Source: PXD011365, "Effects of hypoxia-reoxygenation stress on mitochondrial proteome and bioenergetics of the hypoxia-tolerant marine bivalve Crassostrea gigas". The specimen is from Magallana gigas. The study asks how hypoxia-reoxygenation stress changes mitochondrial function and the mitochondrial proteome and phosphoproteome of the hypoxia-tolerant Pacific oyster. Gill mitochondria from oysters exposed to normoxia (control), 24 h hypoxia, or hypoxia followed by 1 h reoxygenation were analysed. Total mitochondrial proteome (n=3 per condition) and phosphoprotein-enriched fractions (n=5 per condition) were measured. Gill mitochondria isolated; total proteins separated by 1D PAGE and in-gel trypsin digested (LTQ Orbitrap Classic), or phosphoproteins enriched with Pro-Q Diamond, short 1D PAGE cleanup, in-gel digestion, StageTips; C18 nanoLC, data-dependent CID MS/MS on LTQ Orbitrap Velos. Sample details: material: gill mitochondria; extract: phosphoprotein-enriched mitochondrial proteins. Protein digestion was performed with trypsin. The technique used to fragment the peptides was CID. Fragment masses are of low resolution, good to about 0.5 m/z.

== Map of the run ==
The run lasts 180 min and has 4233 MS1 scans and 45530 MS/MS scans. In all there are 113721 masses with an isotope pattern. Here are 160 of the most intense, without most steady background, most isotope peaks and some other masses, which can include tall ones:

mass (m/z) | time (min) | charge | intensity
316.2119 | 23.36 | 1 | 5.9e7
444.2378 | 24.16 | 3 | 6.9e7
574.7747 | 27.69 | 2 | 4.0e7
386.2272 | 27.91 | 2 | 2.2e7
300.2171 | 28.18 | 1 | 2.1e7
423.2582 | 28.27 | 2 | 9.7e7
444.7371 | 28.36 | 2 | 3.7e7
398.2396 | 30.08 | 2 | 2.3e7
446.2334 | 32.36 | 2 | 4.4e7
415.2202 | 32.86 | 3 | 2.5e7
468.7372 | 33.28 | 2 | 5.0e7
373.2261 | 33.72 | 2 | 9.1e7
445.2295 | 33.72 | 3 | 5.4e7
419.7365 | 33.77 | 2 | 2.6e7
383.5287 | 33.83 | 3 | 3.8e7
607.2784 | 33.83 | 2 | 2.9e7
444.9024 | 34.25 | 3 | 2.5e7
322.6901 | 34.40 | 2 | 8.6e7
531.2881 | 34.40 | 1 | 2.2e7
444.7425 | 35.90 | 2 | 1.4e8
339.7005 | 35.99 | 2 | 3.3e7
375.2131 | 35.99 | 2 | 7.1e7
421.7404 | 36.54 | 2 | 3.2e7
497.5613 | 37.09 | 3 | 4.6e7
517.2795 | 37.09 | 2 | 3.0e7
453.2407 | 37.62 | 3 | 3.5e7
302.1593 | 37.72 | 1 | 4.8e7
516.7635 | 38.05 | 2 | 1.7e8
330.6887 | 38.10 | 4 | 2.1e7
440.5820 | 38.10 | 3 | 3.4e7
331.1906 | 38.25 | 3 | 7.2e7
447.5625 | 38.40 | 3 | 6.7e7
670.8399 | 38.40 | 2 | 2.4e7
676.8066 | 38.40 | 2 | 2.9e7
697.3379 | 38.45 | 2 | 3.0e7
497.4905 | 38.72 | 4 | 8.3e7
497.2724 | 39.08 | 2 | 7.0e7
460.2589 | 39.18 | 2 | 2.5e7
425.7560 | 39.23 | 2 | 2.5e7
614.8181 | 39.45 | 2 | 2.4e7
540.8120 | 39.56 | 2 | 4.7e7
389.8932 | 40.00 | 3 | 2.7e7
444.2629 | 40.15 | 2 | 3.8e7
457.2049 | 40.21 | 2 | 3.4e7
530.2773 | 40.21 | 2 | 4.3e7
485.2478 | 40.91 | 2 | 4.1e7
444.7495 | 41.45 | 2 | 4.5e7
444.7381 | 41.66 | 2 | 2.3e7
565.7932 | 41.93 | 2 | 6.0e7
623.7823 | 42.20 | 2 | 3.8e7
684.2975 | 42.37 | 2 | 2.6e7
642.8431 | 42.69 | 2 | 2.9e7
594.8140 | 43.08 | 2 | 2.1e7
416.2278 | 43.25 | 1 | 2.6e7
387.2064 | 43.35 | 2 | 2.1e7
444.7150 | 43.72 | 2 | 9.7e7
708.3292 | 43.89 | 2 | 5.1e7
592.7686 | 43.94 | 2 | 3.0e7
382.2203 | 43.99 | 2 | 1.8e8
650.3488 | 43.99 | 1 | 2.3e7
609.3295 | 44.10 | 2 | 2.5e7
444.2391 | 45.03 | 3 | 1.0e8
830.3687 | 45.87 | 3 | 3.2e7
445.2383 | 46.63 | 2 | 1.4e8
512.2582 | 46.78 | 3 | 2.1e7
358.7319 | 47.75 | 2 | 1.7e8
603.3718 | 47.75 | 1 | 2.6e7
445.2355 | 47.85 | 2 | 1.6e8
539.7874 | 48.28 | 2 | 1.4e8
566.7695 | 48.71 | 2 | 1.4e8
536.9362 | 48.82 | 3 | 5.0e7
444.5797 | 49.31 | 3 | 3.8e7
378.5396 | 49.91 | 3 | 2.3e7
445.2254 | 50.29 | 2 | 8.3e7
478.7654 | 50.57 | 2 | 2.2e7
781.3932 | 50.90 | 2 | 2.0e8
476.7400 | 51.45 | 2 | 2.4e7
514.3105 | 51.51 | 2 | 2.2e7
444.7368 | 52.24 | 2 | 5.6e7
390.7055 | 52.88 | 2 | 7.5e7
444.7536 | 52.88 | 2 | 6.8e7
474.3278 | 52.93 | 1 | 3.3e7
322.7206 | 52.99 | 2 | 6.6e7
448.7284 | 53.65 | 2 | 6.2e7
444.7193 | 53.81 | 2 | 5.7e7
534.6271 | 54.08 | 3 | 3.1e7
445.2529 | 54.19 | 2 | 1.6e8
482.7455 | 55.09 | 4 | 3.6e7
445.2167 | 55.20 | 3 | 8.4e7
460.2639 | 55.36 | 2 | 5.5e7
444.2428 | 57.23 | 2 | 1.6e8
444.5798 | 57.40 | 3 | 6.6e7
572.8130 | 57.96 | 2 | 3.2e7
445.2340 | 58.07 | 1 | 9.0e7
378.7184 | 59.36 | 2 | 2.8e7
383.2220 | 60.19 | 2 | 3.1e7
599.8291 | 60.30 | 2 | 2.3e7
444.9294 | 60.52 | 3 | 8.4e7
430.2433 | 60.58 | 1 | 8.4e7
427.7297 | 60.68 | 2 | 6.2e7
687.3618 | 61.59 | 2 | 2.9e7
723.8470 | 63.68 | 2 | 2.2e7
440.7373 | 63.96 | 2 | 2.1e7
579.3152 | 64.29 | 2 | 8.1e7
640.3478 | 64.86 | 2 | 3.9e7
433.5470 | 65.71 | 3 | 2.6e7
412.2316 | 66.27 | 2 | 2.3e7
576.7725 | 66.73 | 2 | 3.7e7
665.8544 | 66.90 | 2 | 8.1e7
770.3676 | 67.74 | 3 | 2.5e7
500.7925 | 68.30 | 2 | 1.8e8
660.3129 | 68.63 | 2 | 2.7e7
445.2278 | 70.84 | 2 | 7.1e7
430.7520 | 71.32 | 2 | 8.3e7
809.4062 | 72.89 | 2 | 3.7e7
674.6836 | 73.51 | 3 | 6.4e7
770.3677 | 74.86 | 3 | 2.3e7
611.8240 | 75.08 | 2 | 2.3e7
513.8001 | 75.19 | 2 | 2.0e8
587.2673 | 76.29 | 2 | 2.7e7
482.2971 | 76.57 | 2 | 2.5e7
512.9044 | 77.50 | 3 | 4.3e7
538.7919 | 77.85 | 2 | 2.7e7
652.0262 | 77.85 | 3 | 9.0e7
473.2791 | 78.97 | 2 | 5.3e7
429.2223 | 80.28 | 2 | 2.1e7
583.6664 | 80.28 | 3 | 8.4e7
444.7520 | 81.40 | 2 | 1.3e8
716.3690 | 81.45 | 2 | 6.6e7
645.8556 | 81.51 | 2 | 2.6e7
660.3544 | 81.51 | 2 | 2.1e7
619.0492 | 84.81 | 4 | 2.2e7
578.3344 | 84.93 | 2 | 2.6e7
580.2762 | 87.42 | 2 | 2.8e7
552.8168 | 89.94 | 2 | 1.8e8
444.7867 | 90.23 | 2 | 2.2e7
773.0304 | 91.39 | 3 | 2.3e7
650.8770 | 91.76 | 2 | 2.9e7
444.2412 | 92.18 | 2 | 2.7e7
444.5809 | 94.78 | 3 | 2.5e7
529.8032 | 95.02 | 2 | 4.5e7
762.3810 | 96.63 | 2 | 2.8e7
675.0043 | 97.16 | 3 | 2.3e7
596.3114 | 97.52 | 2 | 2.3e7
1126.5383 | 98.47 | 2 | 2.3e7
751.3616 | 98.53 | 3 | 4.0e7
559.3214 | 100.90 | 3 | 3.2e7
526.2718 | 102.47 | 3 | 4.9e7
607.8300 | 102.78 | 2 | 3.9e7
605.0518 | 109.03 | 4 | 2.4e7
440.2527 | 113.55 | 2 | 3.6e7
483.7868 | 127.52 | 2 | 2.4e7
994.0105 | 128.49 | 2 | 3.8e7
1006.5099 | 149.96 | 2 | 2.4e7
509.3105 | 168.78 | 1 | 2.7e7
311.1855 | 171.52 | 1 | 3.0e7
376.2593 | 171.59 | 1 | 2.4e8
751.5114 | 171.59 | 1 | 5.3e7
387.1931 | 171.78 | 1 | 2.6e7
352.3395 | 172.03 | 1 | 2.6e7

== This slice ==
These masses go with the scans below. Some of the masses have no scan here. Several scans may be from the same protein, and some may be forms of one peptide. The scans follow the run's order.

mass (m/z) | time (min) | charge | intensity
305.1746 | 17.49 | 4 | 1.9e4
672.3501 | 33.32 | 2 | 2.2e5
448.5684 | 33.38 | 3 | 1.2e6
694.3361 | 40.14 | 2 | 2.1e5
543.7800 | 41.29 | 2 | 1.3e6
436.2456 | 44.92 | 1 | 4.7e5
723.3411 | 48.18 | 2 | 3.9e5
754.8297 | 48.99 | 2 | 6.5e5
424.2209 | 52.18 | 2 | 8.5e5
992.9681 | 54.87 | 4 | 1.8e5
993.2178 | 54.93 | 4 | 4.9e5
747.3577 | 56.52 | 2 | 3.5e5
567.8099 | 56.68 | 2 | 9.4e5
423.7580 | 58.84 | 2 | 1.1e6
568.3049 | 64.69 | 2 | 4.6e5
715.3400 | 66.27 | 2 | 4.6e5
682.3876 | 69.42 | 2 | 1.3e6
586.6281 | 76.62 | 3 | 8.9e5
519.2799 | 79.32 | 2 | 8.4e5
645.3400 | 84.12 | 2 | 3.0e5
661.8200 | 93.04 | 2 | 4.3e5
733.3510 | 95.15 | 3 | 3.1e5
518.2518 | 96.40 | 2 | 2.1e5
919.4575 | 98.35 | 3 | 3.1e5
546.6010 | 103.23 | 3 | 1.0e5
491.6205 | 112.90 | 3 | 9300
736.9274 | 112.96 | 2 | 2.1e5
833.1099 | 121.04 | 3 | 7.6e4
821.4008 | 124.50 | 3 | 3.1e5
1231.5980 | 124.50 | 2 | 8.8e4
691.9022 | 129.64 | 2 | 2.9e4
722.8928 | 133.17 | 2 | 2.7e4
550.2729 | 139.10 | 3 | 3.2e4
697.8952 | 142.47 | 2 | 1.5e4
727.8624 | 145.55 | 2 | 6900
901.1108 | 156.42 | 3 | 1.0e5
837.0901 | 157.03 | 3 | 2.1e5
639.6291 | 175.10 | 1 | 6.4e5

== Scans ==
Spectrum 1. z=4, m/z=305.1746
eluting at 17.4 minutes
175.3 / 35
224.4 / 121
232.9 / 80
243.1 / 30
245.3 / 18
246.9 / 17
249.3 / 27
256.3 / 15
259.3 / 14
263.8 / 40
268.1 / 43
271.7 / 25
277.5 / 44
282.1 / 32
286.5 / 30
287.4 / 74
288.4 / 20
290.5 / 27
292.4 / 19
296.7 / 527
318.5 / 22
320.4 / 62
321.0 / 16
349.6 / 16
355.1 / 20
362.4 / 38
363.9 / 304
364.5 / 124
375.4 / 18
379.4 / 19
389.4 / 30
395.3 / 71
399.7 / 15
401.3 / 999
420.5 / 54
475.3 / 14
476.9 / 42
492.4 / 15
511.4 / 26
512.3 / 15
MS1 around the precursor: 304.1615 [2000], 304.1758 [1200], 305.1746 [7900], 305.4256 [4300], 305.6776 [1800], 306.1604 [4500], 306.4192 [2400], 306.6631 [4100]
Rank 1: QHLLSIHGNAK (almost certain)
Peak identities:
mz,ion
263.8,y5(2+)
363.9,y7(2+)
476.9,y9(2+)

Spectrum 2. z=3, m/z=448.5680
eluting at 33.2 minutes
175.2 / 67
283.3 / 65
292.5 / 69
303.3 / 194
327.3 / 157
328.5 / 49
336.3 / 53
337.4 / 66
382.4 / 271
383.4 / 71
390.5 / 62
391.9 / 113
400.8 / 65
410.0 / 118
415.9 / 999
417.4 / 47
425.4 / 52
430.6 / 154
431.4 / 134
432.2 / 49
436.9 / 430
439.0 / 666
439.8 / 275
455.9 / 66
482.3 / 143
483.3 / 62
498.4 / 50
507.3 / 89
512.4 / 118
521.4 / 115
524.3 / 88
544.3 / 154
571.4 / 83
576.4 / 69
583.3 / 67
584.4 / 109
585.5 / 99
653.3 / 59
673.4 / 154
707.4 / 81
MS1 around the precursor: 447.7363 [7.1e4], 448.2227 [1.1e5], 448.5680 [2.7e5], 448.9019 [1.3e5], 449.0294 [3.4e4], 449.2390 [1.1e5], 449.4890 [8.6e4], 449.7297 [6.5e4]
Rank 1: EKGNLEEQIQR (almost certain)
Peak identities:
mz,ion
175.2,y1
303.3,y2
415.9,y3
544.3,y4
673.4,y5
337.4,y5(2+)
336.3,b6(2+)
400.8,b7(2+)
521.4,b9(2+)
524.3,b5-18
653.3,b6-18
327.3,b6-18(2+)
391.9,b7-18(2+)
512.4,b9-18(2+)

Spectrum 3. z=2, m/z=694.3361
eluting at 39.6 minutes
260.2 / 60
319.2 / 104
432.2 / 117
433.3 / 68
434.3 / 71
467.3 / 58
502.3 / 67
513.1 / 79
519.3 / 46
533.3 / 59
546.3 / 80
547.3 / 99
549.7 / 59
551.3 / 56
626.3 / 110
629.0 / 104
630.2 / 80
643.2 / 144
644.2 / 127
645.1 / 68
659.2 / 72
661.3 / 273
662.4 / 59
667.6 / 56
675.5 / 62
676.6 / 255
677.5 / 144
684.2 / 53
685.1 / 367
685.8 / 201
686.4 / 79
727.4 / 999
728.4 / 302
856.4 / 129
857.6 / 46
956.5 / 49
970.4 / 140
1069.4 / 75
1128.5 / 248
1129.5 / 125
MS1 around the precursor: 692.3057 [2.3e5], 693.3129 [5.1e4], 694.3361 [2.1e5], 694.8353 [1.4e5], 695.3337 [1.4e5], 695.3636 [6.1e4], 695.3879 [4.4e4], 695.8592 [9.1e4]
Rank 1: MQGTNEPPTISGR (almost certain)
Peak identities:
mz,ion
319.2,y3
432.2,y4
533.3,y5
630.2,y6
727.4,y7
856.4,y8
970.4,y9
1128.5,y11
629.0,y12(2+)
260.2,b2
661.3,b6
956.5,b9
1069.4,b10
643.2,b6-18
685.1,precursor-18(2+)
662.4,b6 isotope
728.4,y7 isotope
857.6,y8 isotope
1129.5,y11 isotope

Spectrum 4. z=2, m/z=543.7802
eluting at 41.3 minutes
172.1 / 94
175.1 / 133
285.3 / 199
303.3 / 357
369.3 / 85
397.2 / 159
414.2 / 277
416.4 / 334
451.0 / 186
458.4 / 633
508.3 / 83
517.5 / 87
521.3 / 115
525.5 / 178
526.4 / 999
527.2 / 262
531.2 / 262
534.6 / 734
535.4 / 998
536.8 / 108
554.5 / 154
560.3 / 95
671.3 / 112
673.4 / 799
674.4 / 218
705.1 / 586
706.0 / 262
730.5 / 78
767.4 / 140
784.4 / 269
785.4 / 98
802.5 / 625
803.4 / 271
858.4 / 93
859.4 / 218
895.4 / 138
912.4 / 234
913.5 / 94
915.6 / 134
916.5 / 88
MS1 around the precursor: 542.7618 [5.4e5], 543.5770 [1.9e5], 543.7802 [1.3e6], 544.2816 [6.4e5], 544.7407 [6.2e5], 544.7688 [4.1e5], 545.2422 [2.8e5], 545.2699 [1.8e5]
Relative to scan 2, this peptide measures about 257.14 Da lighter. Shared peaks include that scan's y1, y2, y3 and y5.
Rank 1: GNLEEQIQR (almost certain)
Peak identities:
mz,ion
175.1,y1
303.3,y2
416.4,y3
673.4,y5
802.5,y6
915.6,y7
458.4,y7(2+)
172.1,b2
414.2,b4
671.3,b6
784.4,b7
912.4,b8
397.2,b4-17
767.4,b7-17
895.4,b8-17
285.3,b3 or y2-18
534.6,precursor-18(2+)
674.4,y5 isotope
803.4,y6 isotope
913.5,b8 isotope
916.5,y7 isotope

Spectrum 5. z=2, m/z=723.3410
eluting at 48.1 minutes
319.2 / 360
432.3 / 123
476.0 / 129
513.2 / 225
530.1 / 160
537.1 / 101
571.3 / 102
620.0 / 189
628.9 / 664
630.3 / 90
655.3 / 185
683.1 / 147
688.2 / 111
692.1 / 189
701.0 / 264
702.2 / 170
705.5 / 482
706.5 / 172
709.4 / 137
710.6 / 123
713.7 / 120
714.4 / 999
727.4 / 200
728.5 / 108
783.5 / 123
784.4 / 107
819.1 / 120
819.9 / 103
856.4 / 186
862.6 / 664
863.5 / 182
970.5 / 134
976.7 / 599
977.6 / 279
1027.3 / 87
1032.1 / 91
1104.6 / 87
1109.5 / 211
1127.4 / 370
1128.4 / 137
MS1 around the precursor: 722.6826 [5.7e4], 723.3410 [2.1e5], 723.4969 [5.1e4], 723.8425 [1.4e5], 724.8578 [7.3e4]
Compared with scan 3, the neutral mass is about 58.01 Da heavier. Shared peaks include that scan's y3, y4, y6, y7, y8, y9 and y12(2+). Shifted by that mass: that scan's b10 to 1127.4.
Rank 1: (+42.01)-M(+15.99)QGTNEPPTISGR (almost certain)
Peak identities:
mz,ion
319.2,y3
432.3,y4
630.3,y6
727.4,y7
856.4,y8
970.5,y9
628.9,y12(2+)
476.0,b4
1127.4,b10
709.4,y7-18
1109.5,b10-18
714.4,precursor-18(2+)
728.5,y7 isotope

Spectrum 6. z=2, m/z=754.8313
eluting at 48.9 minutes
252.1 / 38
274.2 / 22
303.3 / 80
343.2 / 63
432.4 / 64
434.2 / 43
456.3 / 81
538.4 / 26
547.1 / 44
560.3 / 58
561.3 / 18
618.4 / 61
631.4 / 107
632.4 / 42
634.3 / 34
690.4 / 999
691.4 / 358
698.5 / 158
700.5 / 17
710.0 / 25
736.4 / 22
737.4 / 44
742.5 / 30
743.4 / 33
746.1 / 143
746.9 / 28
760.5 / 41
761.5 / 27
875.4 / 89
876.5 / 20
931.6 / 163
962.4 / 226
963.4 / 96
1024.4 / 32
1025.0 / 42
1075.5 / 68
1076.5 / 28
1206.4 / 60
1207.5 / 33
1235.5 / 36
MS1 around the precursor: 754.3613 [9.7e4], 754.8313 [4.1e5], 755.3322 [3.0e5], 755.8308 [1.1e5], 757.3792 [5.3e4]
Rank 1: (+42.01)-AC(+57.02)C(+57.02)LSDEAKEQR (highly likely)
Peak identities:
mz,ion
303.3,y2
432.4,y3
560.3,y4
631.4,y5
760.5,y6
875.4,y7
962.4,y8
1075.5,y9
538.4,y9(2+)
1235.5,y10
618.4,y10(2+)
698.5,y11(2+)
274.2,b2
434.2,b3
547.1,b4
634.3,b5
1206.4,b10
742.5,y6-18
743.4,y6-17
746.1,precursor-18(2+)
561.3,y4 isotope
632.4,y5 isotope
876.5,y7 isotope
963.4,y8 isotope
1076.5,y9 isotope
1207.5,b10 isotope

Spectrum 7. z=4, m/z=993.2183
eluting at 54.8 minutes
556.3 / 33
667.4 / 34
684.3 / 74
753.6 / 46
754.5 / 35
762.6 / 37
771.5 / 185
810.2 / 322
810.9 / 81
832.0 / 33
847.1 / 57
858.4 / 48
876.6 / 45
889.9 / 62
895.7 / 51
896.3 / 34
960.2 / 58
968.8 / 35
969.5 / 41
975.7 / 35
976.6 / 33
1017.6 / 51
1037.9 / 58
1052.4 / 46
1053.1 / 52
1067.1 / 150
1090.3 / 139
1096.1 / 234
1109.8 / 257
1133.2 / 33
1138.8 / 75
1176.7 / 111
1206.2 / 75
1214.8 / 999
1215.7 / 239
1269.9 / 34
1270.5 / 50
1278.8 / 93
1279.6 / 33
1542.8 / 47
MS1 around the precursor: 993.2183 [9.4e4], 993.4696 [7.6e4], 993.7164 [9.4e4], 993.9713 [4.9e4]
Rank 1: LNSQLQSSQGN(+0.98)QQQPINANQQQAGGNVDTMNAAEKEK (less likely); alternatively LNSQLQSSQGNQ(+0.98)QQPINANQQQAGGNVDTMNAAEKEK (less likely); alternatively LNSQLQSSQGNQQ(+0.98)QPINANQQQAGGNVDTMNAAEKEK (less likely); alternatively LNSQLQSSQ(+0.98)GNQQQPINANQQQAGGNVDTMNAAEKEK (less likely)
Same sequence; the site is what is uncertain.
Peak identities, taking the likeliest candidate:
mz,ion
832.0,y16(2+)
960.2,y18(2+)
1052.4,y20(2+)
1109.8,y21(2+)
1214.8,y23(2+)
810.2,y23(3+)
1278.8,y24(2+)
1067.1,y30(3+)
1096.1,y31(3+)
1176.7,y33(3+)
556.3,b5
684.3,b6
771.5,b7
858.4,b8
1542.8,b14
667.4,b6-17
1090.3,b20(2+) or y31-18(3+)

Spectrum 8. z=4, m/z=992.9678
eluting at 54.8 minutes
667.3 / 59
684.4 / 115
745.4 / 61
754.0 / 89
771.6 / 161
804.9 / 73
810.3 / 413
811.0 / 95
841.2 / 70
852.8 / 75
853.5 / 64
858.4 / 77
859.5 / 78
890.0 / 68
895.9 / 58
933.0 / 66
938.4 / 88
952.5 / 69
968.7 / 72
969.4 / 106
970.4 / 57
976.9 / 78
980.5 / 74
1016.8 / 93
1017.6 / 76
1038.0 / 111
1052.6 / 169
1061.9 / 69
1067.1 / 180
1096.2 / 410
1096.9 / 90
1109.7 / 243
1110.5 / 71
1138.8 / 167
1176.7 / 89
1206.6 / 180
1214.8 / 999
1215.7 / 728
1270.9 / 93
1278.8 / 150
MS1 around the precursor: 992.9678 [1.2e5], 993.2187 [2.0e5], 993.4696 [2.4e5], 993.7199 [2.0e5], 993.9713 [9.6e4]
Rank 1: LNSQLQSSQGNQQQPINANQQQAGGNVDTMNAAEKEK (highly likely)
Peak identities:
mz,ion
1052.6,y20(2+)
1109.7,y21(2+)
1214.8,y23(2+)
810.3,y23(3+)
1278.8,y24(2+)
938.4,y26(3+)
1038.0,y29(3+)
1067.1,y30(3+)
1096.2,y31(3+)
1138.8,y32(3+)
684.4,b6
858.4,b8
667.3,b6-17
969.4,b9-17 or b18(2+)
1016.8,y19(2+) or b19-18(2+)

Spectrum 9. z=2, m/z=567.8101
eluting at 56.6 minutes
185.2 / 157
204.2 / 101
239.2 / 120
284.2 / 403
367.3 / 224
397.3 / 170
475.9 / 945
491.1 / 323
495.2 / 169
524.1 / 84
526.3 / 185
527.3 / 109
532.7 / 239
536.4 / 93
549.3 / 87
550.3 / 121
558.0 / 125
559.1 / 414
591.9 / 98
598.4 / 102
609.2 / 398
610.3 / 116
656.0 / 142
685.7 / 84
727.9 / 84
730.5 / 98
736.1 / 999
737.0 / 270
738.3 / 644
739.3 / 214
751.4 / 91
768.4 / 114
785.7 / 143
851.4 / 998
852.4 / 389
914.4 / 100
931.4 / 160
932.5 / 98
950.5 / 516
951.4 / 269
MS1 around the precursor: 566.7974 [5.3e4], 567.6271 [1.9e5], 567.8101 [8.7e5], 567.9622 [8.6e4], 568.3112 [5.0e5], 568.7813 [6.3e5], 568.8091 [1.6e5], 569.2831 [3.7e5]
Rank 1: ALVLENGAYGK (almost certain)
Peak identities:
mz,ion
204.2,y2
367.3,y3
495.2,y5
609.2,y6
738.3,y7
851.4,y8
950.5,y9
475.9,y9(2+)
185.2,b2
284.2,b3
397.3,b4
526.3,b5
768.4,b8
931.4,b9
751.4,b8-17
914.4,b9-17
559.1,precursor-18(2+)
610.3,y6 isotope
739.3,y7 isotope
852.4,y8 isotope
932.5,b9 isotope
951.4,y9 isotope

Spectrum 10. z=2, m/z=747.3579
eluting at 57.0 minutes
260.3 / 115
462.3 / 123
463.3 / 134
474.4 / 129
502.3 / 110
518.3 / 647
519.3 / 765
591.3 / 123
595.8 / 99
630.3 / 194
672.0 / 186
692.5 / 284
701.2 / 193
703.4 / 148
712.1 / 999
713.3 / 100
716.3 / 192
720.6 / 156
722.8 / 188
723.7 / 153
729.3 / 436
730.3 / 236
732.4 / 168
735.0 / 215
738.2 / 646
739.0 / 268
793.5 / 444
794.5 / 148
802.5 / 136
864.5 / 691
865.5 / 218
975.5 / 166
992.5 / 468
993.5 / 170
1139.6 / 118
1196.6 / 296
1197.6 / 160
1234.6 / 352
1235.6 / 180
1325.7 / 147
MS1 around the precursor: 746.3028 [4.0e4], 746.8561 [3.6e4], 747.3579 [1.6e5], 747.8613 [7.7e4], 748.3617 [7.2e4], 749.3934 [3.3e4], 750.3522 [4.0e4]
Rank 1: APEGFQATTSEDLK (almost certain)
Peak identities:
mz,ion
260.3,y2
591.3,y5
692.5,y6
793.5,y7
864.5,y8
992.5,y9
1139.6,y10
1196.6,y11
1325.7,y12
712.1,y13(2+)
502.3,b5
630.3,b6
802.5,b8
1234.6,b12
975.5,y9-17
474.4,a5
738.2,precursor-18(2+)
794.5,y7 isotope
865.5,y8 isotope
993.5,y9 isotope
1197.6,y11 isotope
1235.6,b12 isotope

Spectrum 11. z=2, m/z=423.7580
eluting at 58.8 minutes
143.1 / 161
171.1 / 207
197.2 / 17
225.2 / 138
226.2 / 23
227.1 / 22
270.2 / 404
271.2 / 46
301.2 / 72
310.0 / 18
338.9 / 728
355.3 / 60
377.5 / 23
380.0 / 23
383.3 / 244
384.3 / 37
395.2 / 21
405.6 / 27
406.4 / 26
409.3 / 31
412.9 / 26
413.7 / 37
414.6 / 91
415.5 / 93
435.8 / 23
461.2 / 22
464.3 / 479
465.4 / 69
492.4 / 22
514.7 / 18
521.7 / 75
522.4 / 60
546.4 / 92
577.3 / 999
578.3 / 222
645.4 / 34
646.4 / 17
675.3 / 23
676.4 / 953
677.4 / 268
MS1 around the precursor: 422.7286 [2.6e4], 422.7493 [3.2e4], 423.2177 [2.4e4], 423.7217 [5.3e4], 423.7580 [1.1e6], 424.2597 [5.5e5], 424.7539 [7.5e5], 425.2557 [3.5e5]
Rank 1: GLVIYPGK (almost certain)
Peak identities:
mz,ion
301.2,y3
464.3,y4
577.3,y5
676.4,y6
338.9,y6(2+)
171.1,b2
270.2,b3
383.3,b4
546.4,b5
143.1,a2
355.3,a4
414.6,precursor-18(2+)
384.3,b4 isotope
465.4,y4 isotope
578.3,y5 isotope
677.4,y6 isotope

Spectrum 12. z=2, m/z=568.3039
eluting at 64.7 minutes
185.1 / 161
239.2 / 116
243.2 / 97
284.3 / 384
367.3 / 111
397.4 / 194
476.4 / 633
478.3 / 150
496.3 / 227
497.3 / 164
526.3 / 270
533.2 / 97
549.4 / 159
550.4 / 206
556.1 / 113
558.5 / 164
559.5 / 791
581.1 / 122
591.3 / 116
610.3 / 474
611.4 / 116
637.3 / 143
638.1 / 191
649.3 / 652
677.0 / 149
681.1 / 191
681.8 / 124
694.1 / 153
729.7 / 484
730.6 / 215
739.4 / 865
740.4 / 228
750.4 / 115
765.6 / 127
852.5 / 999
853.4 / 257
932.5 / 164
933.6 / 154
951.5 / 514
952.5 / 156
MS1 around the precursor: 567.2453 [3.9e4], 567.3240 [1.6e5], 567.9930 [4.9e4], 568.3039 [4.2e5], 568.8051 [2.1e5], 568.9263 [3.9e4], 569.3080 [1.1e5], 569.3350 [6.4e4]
Against scan 9, the neutral mass is about 0.99 Da heavier. The peaks in common include that scan's b2, b3, b4, b5 and y3.
Rank 1: ALVLEN(+0.98)GAYGK (about even)
Peak identities:
mz,ion
367.3,y3
610.3,y6
739.4,y7
852.5,y8
951.5,y9
476.4,y9(2+)
185.1,b2
284.3,b3
397.4,b4
526.3,b5
932.5,b9
559.5,precursor-18(2+)
611.4,y6 isotope
740.4,y7 isotope
853.4,y8 isotope
952.5,y9 isotope

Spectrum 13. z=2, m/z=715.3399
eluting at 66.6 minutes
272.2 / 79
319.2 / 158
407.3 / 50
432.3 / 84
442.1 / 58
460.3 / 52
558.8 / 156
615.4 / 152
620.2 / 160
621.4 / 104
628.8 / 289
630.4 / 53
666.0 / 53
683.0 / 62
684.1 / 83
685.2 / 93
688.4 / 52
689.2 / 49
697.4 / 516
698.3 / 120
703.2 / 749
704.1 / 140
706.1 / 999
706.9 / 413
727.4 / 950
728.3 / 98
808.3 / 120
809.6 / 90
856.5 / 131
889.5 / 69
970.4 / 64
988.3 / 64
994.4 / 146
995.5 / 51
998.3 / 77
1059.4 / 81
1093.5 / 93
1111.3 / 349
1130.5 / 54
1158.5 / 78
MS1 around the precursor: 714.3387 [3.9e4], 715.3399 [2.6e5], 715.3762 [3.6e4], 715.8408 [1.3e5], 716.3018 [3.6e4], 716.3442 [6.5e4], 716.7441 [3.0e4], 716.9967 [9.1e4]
Compared with scan 5, the neutral mass is about 16.00 Da lighter. The peaks in common include scan 5's y3, y4, y6, y7, y8 and y12(2+). Moved by the same mass: that scan's b4 to 460.3, b10 to 1111.3.
Rank 1: (+42.01)-MQGTNEPPTISGR (almost certain)
Peak identities:
mz,ion
319.2,y3
432.3,y4
630.4,y6
727.4,y7
856.5,y8
628.8,y12(2+)
460.3,b4
703.2,b6
1111.3,b10
442.1,b4-18
685.2,b6-18
1093.5,b10-18
706.1,precursor-18(2+)
704.1,b6 isotope
728.3,y7 isotope

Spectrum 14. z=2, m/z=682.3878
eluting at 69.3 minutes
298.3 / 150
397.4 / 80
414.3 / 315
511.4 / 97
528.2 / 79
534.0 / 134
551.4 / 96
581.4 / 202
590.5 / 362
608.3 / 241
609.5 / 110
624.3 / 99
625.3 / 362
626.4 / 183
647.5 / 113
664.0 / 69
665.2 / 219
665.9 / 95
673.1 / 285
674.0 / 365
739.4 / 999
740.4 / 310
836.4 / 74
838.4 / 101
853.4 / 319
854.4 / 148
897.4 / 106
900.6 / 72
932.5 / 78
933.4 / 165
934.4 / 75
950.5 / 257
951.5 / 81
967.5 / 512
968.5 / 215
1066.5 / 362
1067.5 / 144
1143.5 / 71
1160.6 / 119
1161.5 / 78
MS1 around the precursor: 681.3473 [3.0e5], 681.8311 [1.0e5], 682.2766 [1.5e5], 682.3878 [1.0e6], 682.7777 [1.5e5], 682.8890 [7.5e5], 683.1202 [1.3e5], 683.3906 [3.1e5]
Rank 1: ALIVNNPNNPLGK (almost certain)
Peak identities:
mz,ion
414.3,y4
528.2,y5
739.4,y7
853.4,y8
967.5,y9
1066.5,y10
534.0,y10(2+)
590.5,y11(2+)
298.3,b3
511.4,b5
625.3,b6
950.5,b9
1160.6,b11
624.3,y6-18
608.3,b6-17
932.5,b9-18
933.4,b9-17
1143.5,b11-17
609.5,b6-17 isotope
626.4,b6 isotope
740.4,y7 isotope
854.4,y8 isotope
934.4,b9-17 isotope
951.5,b9 isotope
968.5,y9 isotope
1067.5,y10 isotope
1161.5,b11 isotope

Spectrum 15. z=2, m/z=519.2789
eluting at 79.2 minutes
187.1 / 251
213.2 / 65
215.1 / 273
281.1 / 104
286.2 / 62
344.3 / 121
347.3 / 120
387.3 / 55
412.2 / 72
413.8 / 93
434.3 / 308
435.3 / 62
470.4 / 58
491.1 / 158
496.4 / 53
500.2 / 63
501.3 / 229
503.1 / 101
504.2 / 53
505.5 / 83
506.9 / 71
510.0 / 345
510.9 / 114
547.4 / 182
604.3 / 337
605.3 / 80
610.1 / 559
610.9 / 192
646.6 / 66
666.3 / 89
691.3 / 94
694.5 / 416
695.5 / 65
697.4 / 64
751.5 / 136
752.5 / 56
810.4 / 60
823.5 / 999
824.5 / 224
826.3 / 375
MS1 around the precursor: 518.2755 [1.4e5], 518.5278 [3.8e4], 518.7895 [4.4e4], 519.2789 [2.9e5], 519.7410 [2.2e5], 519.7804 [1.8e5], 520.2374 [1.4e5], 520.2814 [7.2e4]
Rank 1: DVEFISTVK (almost certain)
Peak identities:
mz,ion
347.3,y3
434.3,y4
547.4,y5
694.5,y6
823.5,y7
412.2,y7(2+)
215.1,b2
344.3,b3
491.1,b4
604.3,b5
691.3,b6
187.1,a2
510.0,precursor-18(2+)
435.3,y4 isotope
605.3,b5 isotope
695.5,y6 isotope
824.5,y7 isotope

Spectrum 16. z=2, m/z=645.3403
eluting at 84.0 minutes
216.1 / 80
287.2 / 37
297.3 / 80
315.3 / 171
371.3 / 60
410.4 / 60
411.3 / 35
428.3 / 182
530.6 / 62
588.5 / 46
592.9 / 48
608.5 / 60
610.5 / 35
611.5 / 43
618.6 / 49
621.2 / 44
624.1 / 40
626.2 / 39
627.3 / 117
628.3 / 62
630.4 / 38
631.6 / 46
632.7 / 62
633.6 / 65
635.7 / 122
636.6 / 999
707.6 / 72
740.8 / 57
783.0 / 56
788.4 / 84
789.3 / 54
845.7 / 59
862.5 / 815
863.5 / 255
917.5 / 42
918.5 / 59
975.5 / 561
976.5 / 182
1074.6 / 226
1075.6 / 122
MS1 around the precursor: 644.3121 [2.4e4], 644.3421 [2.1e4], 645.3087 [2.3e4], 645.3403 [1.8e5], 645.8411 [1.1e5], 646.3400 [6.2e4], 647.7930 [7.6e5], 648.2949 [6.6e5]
Rank 1: NTVLPNFVEEK (highly likely)
Peak identities:
mz,ion
862.5,y7
975.5,y8
1074.6,y9
588.5,y10(2+)
216.1,b2
315.3,b3
428.3,b4
297.3,b3-18
410.4,b4-18
287.2,a3
636.6,precursor-18(2+)
863.5,y7 isotope
976.5,y8 isotope
1075.6,y9 isotope

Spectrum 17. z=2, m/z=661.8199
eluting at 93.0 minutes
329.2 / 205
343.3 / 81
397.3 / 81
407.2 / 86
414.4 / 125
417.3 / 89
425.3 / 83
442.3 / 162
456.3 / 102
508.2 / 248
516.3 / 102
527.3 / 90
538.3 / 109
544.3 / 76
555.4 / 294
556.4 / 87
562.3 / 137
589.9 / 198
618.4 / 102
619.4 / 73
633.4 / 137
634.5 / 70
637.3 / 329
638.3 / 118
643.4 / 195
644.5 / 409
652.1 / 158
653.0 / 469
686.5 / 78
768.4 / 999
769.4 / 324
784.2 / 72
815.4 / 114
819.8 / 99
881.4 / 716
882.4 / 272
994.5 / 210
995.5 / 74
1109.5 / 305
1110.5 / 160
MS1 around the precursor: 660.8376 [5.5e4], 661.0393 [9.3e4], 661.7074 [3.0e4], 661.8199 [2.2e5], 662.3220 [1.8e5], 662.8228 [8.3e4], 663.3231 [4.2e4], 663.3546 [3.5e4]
Rank 1: VNDLLMETMEK (almost certain)
Peak identities:
mz,ion
407.2,y3
508.2,y4
637.3,y5
768.4,y6
881.4,y7
994.5,y8
1109.5,y9
329.2,b3
442.3,b4
555.4,b5
686.5,b6
815.4,b7
425.3,b4-17
538.3,b5-17
527.3,a5
653.0,precursor-18(2+)
556.4,b5 isotope
638.3,y5 isotope
769.4,y6 isotope
882.4,y7 isotope
995.5,y8 isotope
1110.5,y9 isotope

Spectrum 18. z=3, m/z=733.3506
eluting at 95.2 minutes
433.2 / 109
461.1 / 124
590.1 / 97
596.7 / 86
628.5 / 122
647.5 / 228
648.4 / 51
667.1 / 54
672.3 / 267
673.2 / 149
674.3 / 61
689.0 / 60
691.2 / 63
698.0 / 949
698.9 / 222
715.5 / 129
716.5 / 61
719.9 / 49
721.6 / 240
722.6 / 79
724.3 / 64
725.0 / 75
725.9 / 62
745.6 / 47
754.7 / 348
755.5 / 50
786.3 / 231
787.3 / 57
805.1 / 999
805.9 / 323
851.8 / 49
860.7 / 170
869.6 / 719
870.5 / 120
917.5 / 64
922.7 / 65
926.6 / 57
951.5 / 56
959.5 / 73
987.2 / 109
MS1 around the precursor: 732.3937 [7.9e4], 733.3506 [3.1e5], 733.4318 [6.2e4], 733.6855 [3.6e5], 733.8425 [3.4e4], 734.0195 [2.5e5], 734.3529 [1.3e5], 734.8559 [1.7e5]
Rank 1: (-17.03)-QADYETITTFDEPHVHAIK (highly likely)
Peak identities:
mz,ion
596.7,y10(2+)
647.5,y11(2+)
698.0,y12(2+)
754.7,y13(2+)
805.1,y14(2+)
869.6,y15(2+)
461.1,b4
590.1,b5
691.2,b6
860.7,y15-18(2+)
786.3,b7-18
433.2,a4

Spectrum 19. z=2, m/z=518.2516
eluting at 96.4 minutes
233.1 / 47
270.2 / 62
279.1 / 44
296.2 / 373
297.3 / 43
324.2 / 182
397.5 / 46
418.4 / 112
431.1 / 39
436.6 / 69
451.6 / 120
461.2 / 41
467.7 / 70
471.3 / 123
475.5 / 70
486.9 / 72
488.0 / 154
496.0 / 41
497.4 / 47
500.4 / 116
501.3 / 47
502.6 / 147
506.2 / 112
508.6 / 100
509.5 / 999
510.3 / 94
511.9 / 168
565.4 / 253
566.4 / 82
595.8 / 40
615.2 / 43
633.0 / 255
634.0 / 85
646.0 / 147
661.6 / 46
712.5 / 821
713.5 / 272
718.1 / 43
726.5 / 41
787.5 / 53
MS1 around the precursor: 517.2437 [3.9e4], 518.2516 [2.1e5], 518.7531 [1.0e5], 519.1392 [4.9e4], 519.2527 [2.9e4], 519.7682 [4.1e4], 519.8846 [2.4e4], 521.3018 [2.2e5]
Rank 1: C(+57.02)YFFSLAK (highly likely)
Peak identities:
mz,ion
418.4,y4
565.4,y5
712.5,y6
324.2,b2
471.3,b3
296.2,a2
509.5,precursor-18(2+)
566.4,y5 isotope
713.5,y6 isotope

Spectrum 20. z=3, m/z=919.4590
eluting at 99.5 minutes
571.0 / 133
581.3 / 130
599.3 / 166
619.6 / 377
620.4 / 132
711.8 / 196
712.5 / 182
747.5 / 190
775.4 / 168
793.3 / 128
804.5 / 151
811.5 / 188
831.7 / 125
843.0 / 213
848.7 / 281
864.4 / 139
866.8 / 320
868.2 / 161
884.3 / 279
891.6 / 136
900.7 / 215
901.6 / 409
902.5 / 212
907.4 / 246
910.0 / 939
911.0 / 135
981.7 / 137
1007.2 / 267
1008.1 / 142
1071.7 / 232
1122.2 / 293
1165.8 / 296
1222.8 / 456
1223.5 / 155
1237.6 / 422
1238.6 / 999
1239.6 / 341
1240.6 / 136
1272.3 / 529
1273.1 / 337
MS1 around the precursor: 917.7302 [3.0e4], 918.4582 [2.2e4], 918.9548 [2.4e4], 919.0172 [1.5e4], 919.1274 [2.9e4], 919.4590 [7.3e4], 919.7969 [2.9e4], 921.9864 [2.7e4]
Rank 1: LVVNSTEYDIKAPEGFQATTSEDLK with an M+1 precursor (highly likely); alternatively LVVN(+0.98)STEYDIKAPEGFQATTSEDLK (less likely)
The extra dalton could be deamidation or an isotope peak.
Peak identities, taking the likeliest candidate:
mz,ion
793.3,y7
864.4,y8
711.8,y13(2+)
747.5,y14(2+)
811.5,y15(2+)
868.2,y16(2+)
1007.2,y18(2+)
1071.7,y19(2+)
1122.2,y20(2+)
1165.8,y21(2+)
1222.8,y22(2+)
1272.3,y23(2+)
848.7,y23(3+)
775.4,y7-18

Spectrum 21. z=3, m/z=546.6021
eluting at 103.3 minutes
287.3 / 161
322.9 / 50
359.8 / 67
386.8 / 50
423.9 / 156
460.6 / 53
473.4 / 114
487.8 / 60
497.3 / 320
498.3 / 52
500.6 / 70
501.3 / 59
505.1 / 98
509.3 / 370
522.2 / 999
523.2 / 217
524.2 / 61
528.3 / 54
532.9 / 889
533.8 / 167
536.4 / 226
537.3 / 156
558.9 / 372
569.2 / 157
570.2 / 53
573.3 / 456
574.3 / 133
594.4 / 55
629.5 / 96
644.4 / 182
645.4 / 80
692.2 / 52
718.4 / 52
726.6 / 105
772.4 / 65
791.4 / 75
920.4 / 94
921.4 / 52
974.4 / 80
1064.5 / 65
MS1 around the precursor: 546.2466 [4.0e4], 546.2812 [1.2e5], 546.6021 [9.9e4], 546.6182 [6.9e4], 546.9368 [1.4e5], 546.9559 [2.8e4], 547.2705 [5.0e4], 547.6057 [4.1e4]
Rank 1: not identified

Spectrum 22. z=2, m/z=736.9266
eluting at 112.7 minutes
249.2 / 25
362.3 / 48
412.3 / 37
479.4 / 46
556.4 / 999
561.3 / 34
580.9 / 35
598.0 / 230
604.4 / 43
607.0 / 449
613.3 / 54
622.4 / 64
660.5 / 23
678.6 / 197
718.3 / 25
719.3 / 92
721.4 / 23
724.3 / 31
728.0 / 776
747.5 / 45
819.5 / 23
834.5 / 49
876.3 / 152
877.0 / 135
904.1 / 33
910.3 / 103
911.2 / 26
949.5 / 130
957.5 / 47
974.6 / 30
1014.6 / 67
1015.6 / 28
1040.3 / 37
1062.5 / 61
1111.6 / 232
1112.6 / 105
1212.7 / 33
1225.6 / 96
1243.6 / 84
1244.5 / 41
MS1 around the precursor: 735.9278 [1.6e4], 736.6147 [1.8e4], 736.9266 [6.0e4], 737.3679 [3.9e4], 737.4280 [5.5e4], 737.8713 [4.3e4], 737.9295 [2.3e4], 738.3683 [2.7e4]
Rank 1: LFTPGPLSVSLSVR (almost certain)
Peak identities:
mz,ion
561.3,y5
660.5,y6
747.5,y7
957.5,y9
479.4,y9(2+)
1014.6,y10
1111.6,y11
556.4,y11(2+)
1212.7,y12
607.0,y12(2+)
362.3,b3
613.3,b6
598.0,y12-18(2+)
728.0,precursor-18(2+)
1015.6,y10 isotope

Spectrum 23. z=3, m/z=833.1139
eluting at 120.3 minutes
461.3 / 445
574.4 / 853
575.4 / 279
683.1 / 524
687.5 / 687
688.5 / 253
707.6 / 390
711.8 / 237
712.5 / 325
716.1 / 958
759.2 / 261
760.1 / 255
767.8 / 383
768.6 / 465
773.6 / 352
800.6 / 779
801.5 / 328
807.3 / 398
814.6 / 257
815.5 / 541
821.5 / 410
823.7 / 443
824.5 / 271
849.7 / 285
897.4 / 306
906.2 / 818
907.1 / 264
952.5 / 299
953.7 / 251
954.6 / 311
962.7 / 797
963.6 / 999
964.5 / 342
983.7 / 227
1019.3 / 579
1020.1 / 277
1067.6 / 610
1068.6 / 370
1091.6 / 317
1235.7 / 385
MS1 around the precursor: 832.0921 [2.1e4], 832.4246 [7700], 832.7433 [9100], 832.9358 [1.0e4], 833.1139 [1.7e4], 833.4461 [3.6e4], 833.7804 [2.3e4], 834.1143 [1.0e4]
Rank 1: FIHLLQAEDPNQQYLILNTAR (highly likely)
Peak identities:
mz,ion
461.3,y4
574.4,y5
687.5,y6
800.6,y7
963.6,y8
1091.6,y9
716.1,y12(2+)
773.6,y13(2+)
952.5,b8
1067.6,b9
767.8,b13(2+)
849.7,b14(2+)
906.2,b15(2+)
962.7,b16(2+)
1019.3,b17(2+)
759.2,b13-18(2+)
575.4,y5 isotope
688.5,y6 isotope
801.5,y7 isotope
964.5,y8 isotope
1068.6,b9 isotope

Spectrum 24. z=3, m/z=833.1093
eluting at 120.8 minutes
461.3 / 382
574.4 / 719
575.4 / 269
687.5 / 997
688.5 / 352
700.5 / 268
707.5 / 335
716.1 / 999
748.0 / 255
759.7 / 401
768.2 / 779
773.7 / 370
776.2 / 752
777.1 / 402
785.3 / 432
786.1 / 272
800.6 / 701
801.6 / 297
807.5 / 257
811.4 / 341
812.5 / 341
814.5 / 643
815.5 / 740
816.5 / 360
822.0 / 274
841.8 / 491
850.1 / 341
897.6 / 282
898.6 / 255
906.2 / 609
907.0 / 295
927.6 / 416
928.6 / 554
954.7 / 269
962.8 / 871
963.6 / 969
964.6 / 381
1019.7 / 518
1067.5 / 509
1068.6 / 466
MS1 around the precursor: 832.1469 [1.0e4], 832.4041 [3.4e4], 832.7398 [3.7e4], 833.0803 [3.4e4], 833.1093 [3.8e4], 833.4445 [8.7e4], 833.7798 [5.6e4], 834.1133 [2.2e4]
The same precursor as scan 23. Recurring here: scan 23's b16(2+), y4, y5, y6, y7, y8, y12(2+) and y13(2+).
Rank 1: FIHLLQAEDPNQQYLILNTAR (highly likely)
Peak identities:
mz,ion
461.3,y4
574.4,y5
687.5,y6
800.6,y7
963.6,y8
716.1,y12(2+)
773.7,y13(2+)
1067.5,b9
768.2,b13(2+)
906.2,b15(2+)
962.8,b16(2+)
575.4,y5 isotope
688.5,y6 isotope
801.6,y7 isotope
964.6,y8 isotope

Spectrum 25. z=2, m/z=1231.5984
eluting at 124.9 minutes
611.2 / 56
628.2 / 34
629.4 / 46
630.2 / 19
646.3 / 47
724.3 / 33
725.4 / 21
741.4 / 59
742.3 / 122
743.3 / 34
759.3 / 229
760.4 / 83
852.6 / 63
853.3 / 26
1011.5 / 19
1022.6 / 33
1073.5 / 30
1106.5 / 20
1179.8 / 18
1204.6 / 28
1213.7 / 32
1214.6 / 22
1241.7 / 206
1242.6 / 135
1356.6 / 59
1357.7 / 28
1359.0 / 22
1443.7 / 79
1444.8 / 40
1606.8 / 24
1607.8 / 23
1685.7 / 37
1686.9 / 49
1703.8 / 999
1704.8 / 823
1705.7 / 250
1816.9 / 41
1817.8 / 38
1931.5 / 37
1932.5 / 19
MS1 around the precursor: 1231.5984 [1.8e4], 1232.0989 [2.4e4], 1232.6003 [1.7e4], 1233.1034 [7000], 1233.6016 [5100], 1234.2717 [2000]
Rank 1: AMDTLNIPYSDPANEENSLLVR (highly likely)
Peak identities:
mz,ion
1073.5,y9
1241.7,y11
1356.6,y12
1443.7,y13
1606.8,y14
1703.8,y15
852.6,y15(2+)
1816.9,y16
1022.6,y18(2+)
646.3,b6
759.3,b7
1106.5,b10
1685.7,y15-18
1686.9,y15-17
628.2,b6-18
629.4,b6-17
741.4,b7-18
742.3,b7-17
1204.6,b11-17
630.2,b6-17 isotope
743.3,b7-17 isotope
760.4,b7 isotope
1242.6,y11 isotope
1357.7,y12 isotope
1444.8,y13 isotope
1607.8,y14 isotope
1704.8,y15 isotope
1817.8,y16 isotope

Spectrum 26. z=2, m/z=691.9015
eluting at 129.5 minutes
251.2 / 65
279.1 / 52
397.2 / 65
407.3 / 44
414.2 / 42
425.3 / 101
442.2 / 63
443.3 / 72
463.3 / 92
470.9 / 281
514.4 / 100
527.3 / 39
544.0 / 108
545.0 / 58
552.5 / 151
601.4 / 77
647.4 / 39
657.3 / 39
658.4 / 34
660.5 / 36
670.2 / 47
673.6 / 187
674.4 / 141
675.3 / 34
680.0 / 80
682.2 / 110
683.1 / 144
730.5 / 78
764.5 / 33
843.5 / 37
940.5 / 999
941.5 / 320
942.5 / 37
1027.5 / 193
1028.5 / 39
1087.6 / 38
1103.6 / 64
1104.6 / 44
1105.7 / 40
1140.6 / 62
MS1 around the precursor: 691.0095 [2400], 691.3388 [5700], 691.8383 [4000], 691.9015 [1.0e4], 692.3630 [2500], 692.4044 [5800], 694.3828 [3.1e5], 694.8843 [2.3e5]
Rank 1: ELLSPIEPLIMK (almost certain)
Peak identities:
mz,ion
601.4,y5
730.5,y6
843.5,y7
940.5,y8
470.9,y8(2+)
1027.5,y9
514.4,y9(2+)
1140.6,y10
443.3,b4
1105.7,b10
425.3,b4-18
764.5,b7-18
1087.6,b10-18
683.1,precursor-18(2+)
941.5,y8 isotope
1028.5,y9 isotope

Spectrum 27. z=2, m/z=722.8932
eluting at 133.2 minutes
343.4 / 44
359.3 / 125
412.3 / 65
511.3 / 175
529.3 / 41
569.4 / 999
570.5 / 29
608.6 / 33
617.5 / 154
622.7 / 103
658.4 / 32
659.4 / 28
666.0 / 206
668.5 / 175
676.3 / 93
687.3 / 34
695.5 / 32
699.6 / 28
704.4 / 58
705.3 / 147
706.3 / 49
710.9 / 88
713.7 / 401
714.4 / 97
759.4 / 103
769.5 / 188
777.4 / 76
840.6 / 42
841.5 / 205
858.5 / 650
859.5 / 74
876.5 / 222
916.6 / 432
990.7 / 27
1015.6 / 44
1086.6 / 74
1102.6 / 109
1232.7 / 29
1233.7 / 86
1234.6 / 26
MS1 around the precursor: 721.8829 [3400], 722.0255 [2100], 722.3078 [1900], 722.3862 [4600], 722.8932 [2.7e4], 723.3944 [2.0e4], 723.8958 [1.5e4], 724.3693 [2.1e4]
Rank 1: (+57.02)-DGLSVFTVPLPSR (more likely than not)
Peak identities:
mz,ion
359.3,y3
569.4,y5
668.5,y6
769.5,y7
916.6,y8
1015.6,y9
1102.6,y10
608.6,y11(2+)
343.4,b3
529.3,b5
676.3,b6
777.4,b7
876.5,b8
1086.6,b10
412.3,b4-18
511.3,b5-18
658.4,b6-18
759.4,b7-18
858.5,b8-18
713.7,precursor-18(2+)
570.5,y5 isotope

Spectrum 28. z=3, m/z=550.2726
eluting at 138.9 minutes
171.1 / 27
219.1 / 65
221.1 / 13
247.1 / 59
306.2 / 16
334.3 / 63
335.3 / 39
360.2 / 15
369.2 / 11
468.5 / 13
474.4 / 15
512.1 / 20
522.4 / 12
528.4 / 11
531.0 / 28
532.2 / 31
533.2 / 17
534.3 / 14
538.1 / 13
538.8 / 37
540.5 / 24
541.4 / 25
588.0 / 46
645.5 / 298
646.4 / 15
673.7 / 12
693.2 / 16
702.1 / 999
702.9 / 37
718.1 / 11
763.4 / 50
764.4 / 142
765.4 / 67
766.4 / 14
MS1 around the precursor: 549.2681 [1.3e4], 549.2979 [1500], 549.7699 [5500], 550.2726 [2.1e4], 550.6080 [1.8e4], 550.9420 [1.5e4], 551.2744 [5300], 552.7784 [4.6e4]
Rank 1: DMLDNINC(+57.02)LLDGKK (highly likely)
Peak identities:
mz,ion
531.0,y9(2+)
588.0,y10(2+)
645.5,y11(2+)
702.1,y12(2+)
247.1,b2
219.1,a2

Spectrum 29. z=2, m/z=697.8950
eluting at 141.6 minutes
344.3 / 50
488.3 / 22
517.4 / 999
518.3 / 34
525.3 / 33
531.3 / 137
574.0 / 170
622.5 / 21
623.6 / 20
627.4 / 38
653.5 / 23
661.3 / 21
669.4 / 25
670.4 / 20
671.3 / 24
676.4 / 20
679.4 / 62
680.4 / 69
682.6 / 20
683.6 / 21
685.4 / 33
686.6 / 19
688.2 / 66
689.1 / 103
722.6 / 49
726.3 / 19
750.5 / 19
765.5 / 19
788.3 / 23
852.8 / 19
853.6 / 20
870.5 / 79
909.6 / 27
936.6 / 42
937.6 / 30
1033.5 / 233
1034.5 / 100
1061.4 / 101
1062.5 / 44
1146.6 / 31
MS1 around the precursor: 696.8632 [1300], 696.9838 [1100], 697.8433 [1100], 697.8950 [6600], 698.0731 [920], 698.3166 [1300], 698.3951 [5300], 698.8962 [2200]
Rank 1: FTLPPIVFAAYR (highly likely)
Peak identities:
mz,ion
627.4,y5
936.6,y8
1033.5,y9
517.4,y9(2+)
1146.6,y10
574.0,y10(2+)
669.4,b6
344.3,b3-18
750.5,b7-18
689.1,precursor-18(2+)
937.6,y8 isotope
1034.5,y9 isotope

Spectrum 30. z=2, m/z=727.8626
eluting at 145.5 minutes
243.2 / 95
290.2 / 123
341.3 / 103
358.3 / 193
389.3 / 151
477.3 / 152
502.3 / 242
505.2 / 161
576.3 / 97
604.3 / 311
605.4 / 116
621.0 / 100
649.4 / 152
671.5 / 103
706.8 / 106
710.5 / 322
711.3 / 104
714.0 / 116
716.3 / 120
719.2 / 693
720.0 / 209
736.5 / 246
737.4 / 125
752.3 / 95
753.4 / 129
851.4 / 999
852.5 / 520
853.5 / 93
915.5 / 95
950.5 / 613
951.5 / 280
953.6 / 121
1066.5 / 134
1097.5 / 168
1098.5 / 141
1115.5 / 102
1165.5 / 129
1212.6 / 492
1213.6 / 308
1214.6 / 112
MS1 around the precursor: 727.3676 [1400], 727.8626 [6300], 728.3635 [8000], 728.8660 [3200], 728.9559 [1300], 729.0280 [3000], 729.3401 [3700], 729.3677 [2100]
Rank 1: LEDFVDSFLVDR (almost certain)
Peak identities:
mz,ion
290.2,y2
389.3,y3
502.3,y4
649.4,y5
736.5,y6
851.4,y7
950.5,y8
1097.5,y9
1212.6,y10
671.5,y11(2+)
243.2,b2
358.3,b3
505.2,b4
604.3,b5
953.6,b8
1066.5,b9
1165.5,b10
477.3,a4
576.3,a5
719.2,precursor-18(2+)
605.4,b5 isotope
737.4,y6 isotope
852.5,y7 isotope
951.5,y8 isotope
1098.5,y9 isotope
1213.6,y10 isotope

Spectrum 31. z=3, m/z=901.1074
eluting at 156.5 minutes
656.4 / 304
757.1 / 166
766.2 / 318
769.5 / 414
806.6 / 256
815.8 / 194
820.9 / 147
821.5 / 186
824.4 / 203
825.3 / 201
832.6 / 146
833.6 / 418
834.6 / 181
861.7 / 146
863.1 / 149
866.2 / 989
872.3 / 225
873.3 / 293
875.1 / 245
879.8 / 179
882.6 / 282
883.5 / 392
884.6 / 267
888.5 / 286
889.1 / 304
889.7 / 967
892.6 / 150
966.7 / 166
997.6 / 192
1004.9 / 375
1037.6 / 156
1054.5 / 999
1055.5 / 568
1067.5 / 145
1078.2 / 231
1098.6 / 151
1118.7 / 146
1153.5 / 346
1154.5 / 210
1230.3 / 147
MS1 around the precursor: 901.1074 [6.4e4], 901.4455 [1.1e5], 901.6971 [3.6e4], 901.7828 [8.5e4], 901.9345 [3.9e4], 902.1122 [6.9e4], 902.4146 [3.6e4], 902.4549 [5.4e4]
Rank 1: E(+14.02)NC(+57.02)EFTLKPVSQTVGDLLNYMTK (less likely); alternatively ENC(+57.02)E(+14.02)FTLKPVSQTVGDLLNYMTK (less likely)
Same sequence; the site is what is uncertain.
Peak identities, taking the likeliest candidate:
mz,ion
656.4,y5
769.5,y6
882.6,y7
997.6,y8
1054.5,y9
833.6,y15(2+)
1004.9,y18(2+)
1078.2,y19(2+)
766.2,b13-18(2+)
824.4,b14(2+) or y15-18(2+)
1055.5,y9 isotope

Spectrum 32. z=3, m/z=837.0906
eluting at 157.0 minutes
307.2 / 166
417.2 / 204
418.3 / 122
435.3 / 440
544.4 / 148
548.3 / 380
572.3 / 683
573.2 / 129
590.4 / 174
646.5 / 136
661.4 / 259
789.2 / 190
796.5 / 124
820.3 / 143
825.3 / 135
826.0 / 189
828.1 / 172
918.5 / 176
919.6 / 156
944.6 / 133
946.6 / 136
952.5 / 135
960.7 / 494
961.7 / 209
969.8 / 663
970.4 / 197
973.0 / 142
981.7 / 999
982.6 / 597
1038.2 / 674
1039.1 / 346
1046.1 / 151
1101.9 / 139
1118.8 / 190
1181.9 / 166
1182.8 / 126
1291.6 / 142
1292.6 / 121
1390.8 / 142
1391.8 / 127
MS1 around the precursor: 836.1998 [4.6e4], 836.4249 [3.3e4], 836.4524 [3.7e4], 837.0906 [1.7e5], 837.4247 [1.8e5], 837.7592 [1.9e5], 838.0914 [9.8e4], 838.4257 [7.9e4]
Rank 1: C(+57.02)LQGIPGFAYAIAQTEQLLQC(+57.02)K (highly likely)
Peak identities:
mz,ion
307.2,y2
435.3,y3
548.3,y4
661.4,y5
918.5,y7
969.8,y17(2+)
1118.8,y20(2+)
572.3,b5
944.6,b9
1291.6,b12
646.5,b12(2+)
796.5,b15(2+)
981.7,b18(2+)
1038.2,b19(2+)
1101.9,b20(2+)
417.2,y3-18
960.7,y17-18(2+)
544.4,a5
573.2,b5 isotope
1292.6,b12 isotope

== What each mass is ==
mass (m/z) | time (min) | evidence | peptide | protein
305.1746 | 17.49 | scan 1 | QHLLSIHGNAK | Calcium uniporter protein (K1QGP7)
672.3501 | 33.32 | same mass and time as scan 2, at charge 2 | EKGNLEEQIQR | Golgi integral membrane protein 4 (K1PP50)
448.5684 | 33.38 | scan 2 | EKGNLEEQIQR | Golgi integral membrane protein 4 (K1PP50)
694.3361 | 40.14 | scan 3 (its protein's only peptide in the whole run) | MQGTNEPPTISGR | Uncharacterized protein (A0A8W8HLD2) (rests on one peptide)
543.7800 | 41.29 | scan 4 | GNLEEQIQR | Golgi integral membrane protein 4 (K1PP50)
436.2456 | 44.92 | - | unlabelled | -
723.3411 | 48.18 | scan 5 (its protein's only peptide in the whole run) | (+42.01)-M(+15.99)QGTNEPPTISGR | Uncharacterized protein (A0A8W8HLD2) (rests on one peptide)
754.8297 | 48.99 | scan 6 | (+42.01)-AC(+57.02)C(+57.02)LSDEAKEQR | Guanine nucleotide-binding protein subunit alpha (K1QAV0)
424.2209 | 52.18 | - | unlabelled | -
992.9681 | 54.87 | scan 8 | LNSQLQSSQGNQQQPINANQQQAGGNVDTMNAAEKEK | Golgi integral membrane protein 4 (K1PP50)
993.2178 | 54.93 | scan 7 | LNSQLQSSQGN(+0.98)QQQPINANQQQAGGNVDTMNAAEKEK (only a guess) | Golgi integral membrane protein 4 (K1PP50), if the peptide is right
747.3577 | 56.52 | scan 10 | APEGFQATTSEDLK | Calcium uniporter protein (K1QGP7)
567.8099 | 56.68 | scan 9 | ALVLENGAYGK | Alanine--glyoxylate aminotransferase (K1QSZ4)
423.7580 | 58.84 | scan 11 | GLVIYPGK | Alanine--glyoxylate aminotransferase (K1QSZ4)
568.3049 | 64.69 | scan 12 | ALVLEN(+0.98)GAYGK (uncertain) | Alanine--glyoxylate aminotransferase (K1QSZ4), if the peptide is right
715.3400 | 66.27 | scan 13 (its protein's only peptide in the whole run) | (+42.01)-MQGTNEPPTISGR | Uncharacterized protein (A0A8W8HLD2) (rests on one peptide)
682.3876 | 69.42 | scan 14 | ALIVNNPNNPLGK | Kynurenine--oxoglutarate transaminase 3 (K1PWD7)
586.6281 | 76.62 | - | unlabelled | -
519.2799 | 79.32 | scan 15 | DVEFISTVK | Alanine--glyoxylate aminotransferase (K1QSZ4)
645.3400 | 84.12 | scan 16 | NTVLPNFVEEK | Sulfotransferase domain-containing protein (A0A8W8J1Y0)
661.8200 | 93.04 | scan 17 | VNDLLMETMEK | Tetraspanin (A0A8W8NH91)
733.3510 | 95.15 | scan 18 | (-17.03)-QADYETITTFDEPHVHAIK | Guanine nucleotide-binding protein subunit alpha (K1QAV0)
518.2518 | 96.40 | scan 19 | C(+57.02)YFFSLAK | Kynurenine--oxoglutarate transaminase 3 (K1PWD7)
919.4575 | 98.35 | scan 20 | LVVNSTEYDIKAPEGFQATTSEDLK with an M+1 precursor | Calcium uniporter protein (K1QGP7)
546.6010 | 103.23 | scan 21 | unlabelled | -
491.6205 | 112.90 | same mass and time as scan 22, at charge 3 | LFTPGPLSVSLSVR | Alanine--glyoxylate aminotransferase (K1QSZ4)
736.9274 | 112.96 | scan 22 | LFTPGPLSVSLSVR | Alanine--glyoxylate aminotransferase (K1QSZ4)
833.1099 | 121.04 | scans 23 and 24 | FIHLLQAEDPNQQYLILNTAR | Vacuolar protein sorting-associated protein 35 (A0A8W8JX11)
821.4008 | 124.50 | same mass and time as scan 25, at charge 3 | AMDTLNIPYSDPANEENSLLVR | Guanine nucleotide-binding protein subunit alpha (K1QAV0)
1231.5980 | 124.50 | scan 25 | AMDTLNIPYSDPANEENSLLVR | Guanine nucleotide-binding protein subunit alpha (K1QAV0)
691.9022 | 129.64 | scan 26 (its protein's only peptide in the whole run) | ELLSPIEPLIMK | RETREG1-3/ARL6IP-like N-terminal reticulon-homology domain-containing protein (A0A8W8MA86) (rests on one peptide)
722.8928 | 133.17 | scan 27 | (+57.02)-DGLSVFTVPLPSR (uncertain) | Calcium uniporter protein (K1QGP7), if the peptide is right
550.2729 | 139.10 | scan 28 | DMLDNINC(+57.02)LLDGKK | JmjC domain-containing protein (A0A8W8I7D1)
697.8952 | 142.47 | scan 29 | FTLPPIVFAAYR | Vacuolar protein sorting-associated protein 35 (A0A8W8JX11)
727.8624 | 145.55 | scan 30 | LEDFVDSFLVDR | Sulfotransferase domain-containing protein (A0A8W8J1Y0)
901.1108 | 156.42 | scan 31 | E(+14.02)NC(+57.02)EFTLKPVSQTVGDLLNYMTK (only a guess) | Calcium uniporter protein (K1QGP7), if the peptide is right
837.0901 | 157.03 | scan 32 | C(+57.02)LQGIPGFAYAIAQTEQLLQC(+57.02)K | Alanine--glyoxylate aminotransferase (K1QSZ4)
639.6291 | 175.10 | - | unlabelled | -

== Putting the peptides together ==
- Scans 1, 10 and 20: 3 peptides of Calcium uniporter protein (CGI_10005386, K1QGP7, Magallana gigas). These scans cover residues 128-152 and 276-286 of its 331 residues. Scans 27 and 31 may belong here too.
- Scans 2, 4 and 8: 3 peptides of Golgi integral membrane protein 4 (CGI_10014123, K1PP50, Magallana gigas). These scans cover residues 154-201 of its 489 residues. Scan 7 may belong here too.
- Scans 6, 18 and 25: 3 peptides of Guanine nucleotide-binding protein subunit alpha (CGI_10011708, K1QAV0, Magallana gigas). These scans cover residues 2-13 and 87-127 of its 353 residues.
- Scans 9, 11, 15, 22 and 32: 5 peptides of Alanine--glyoxylate aminotransferase (CGI_10019442, K1QSZ4, Magallana gigas). These scans cover residues 46-59, 70-78, 123-133, 236-257 and 365-372 of its 413 residues. Scan 12 may belong here too.
- Scans 14 and 19: 2 peptides of Kynurenine--oxoglutarate transaminase 3 (CGI_10005770, K1PWD7, Magallana gigas). These scans cover residues 231-243 and 359-366 of its 477 residues.
- Scans 16 and 30: 2 peptides of Sulfotransferase domain-containing protein (A0A8W8J1Y0, Magallana gigas). These scans cover residues 106-116 and 240-251 of its 387 residues.
- Scans 23, 24 and 29: 2 peptides of Vacuolar protein sorting-associated protein 35 (A0A8W8JX11, Magallana gigas). These scans cover residues 501-521 and 534-545 of its 802 residues.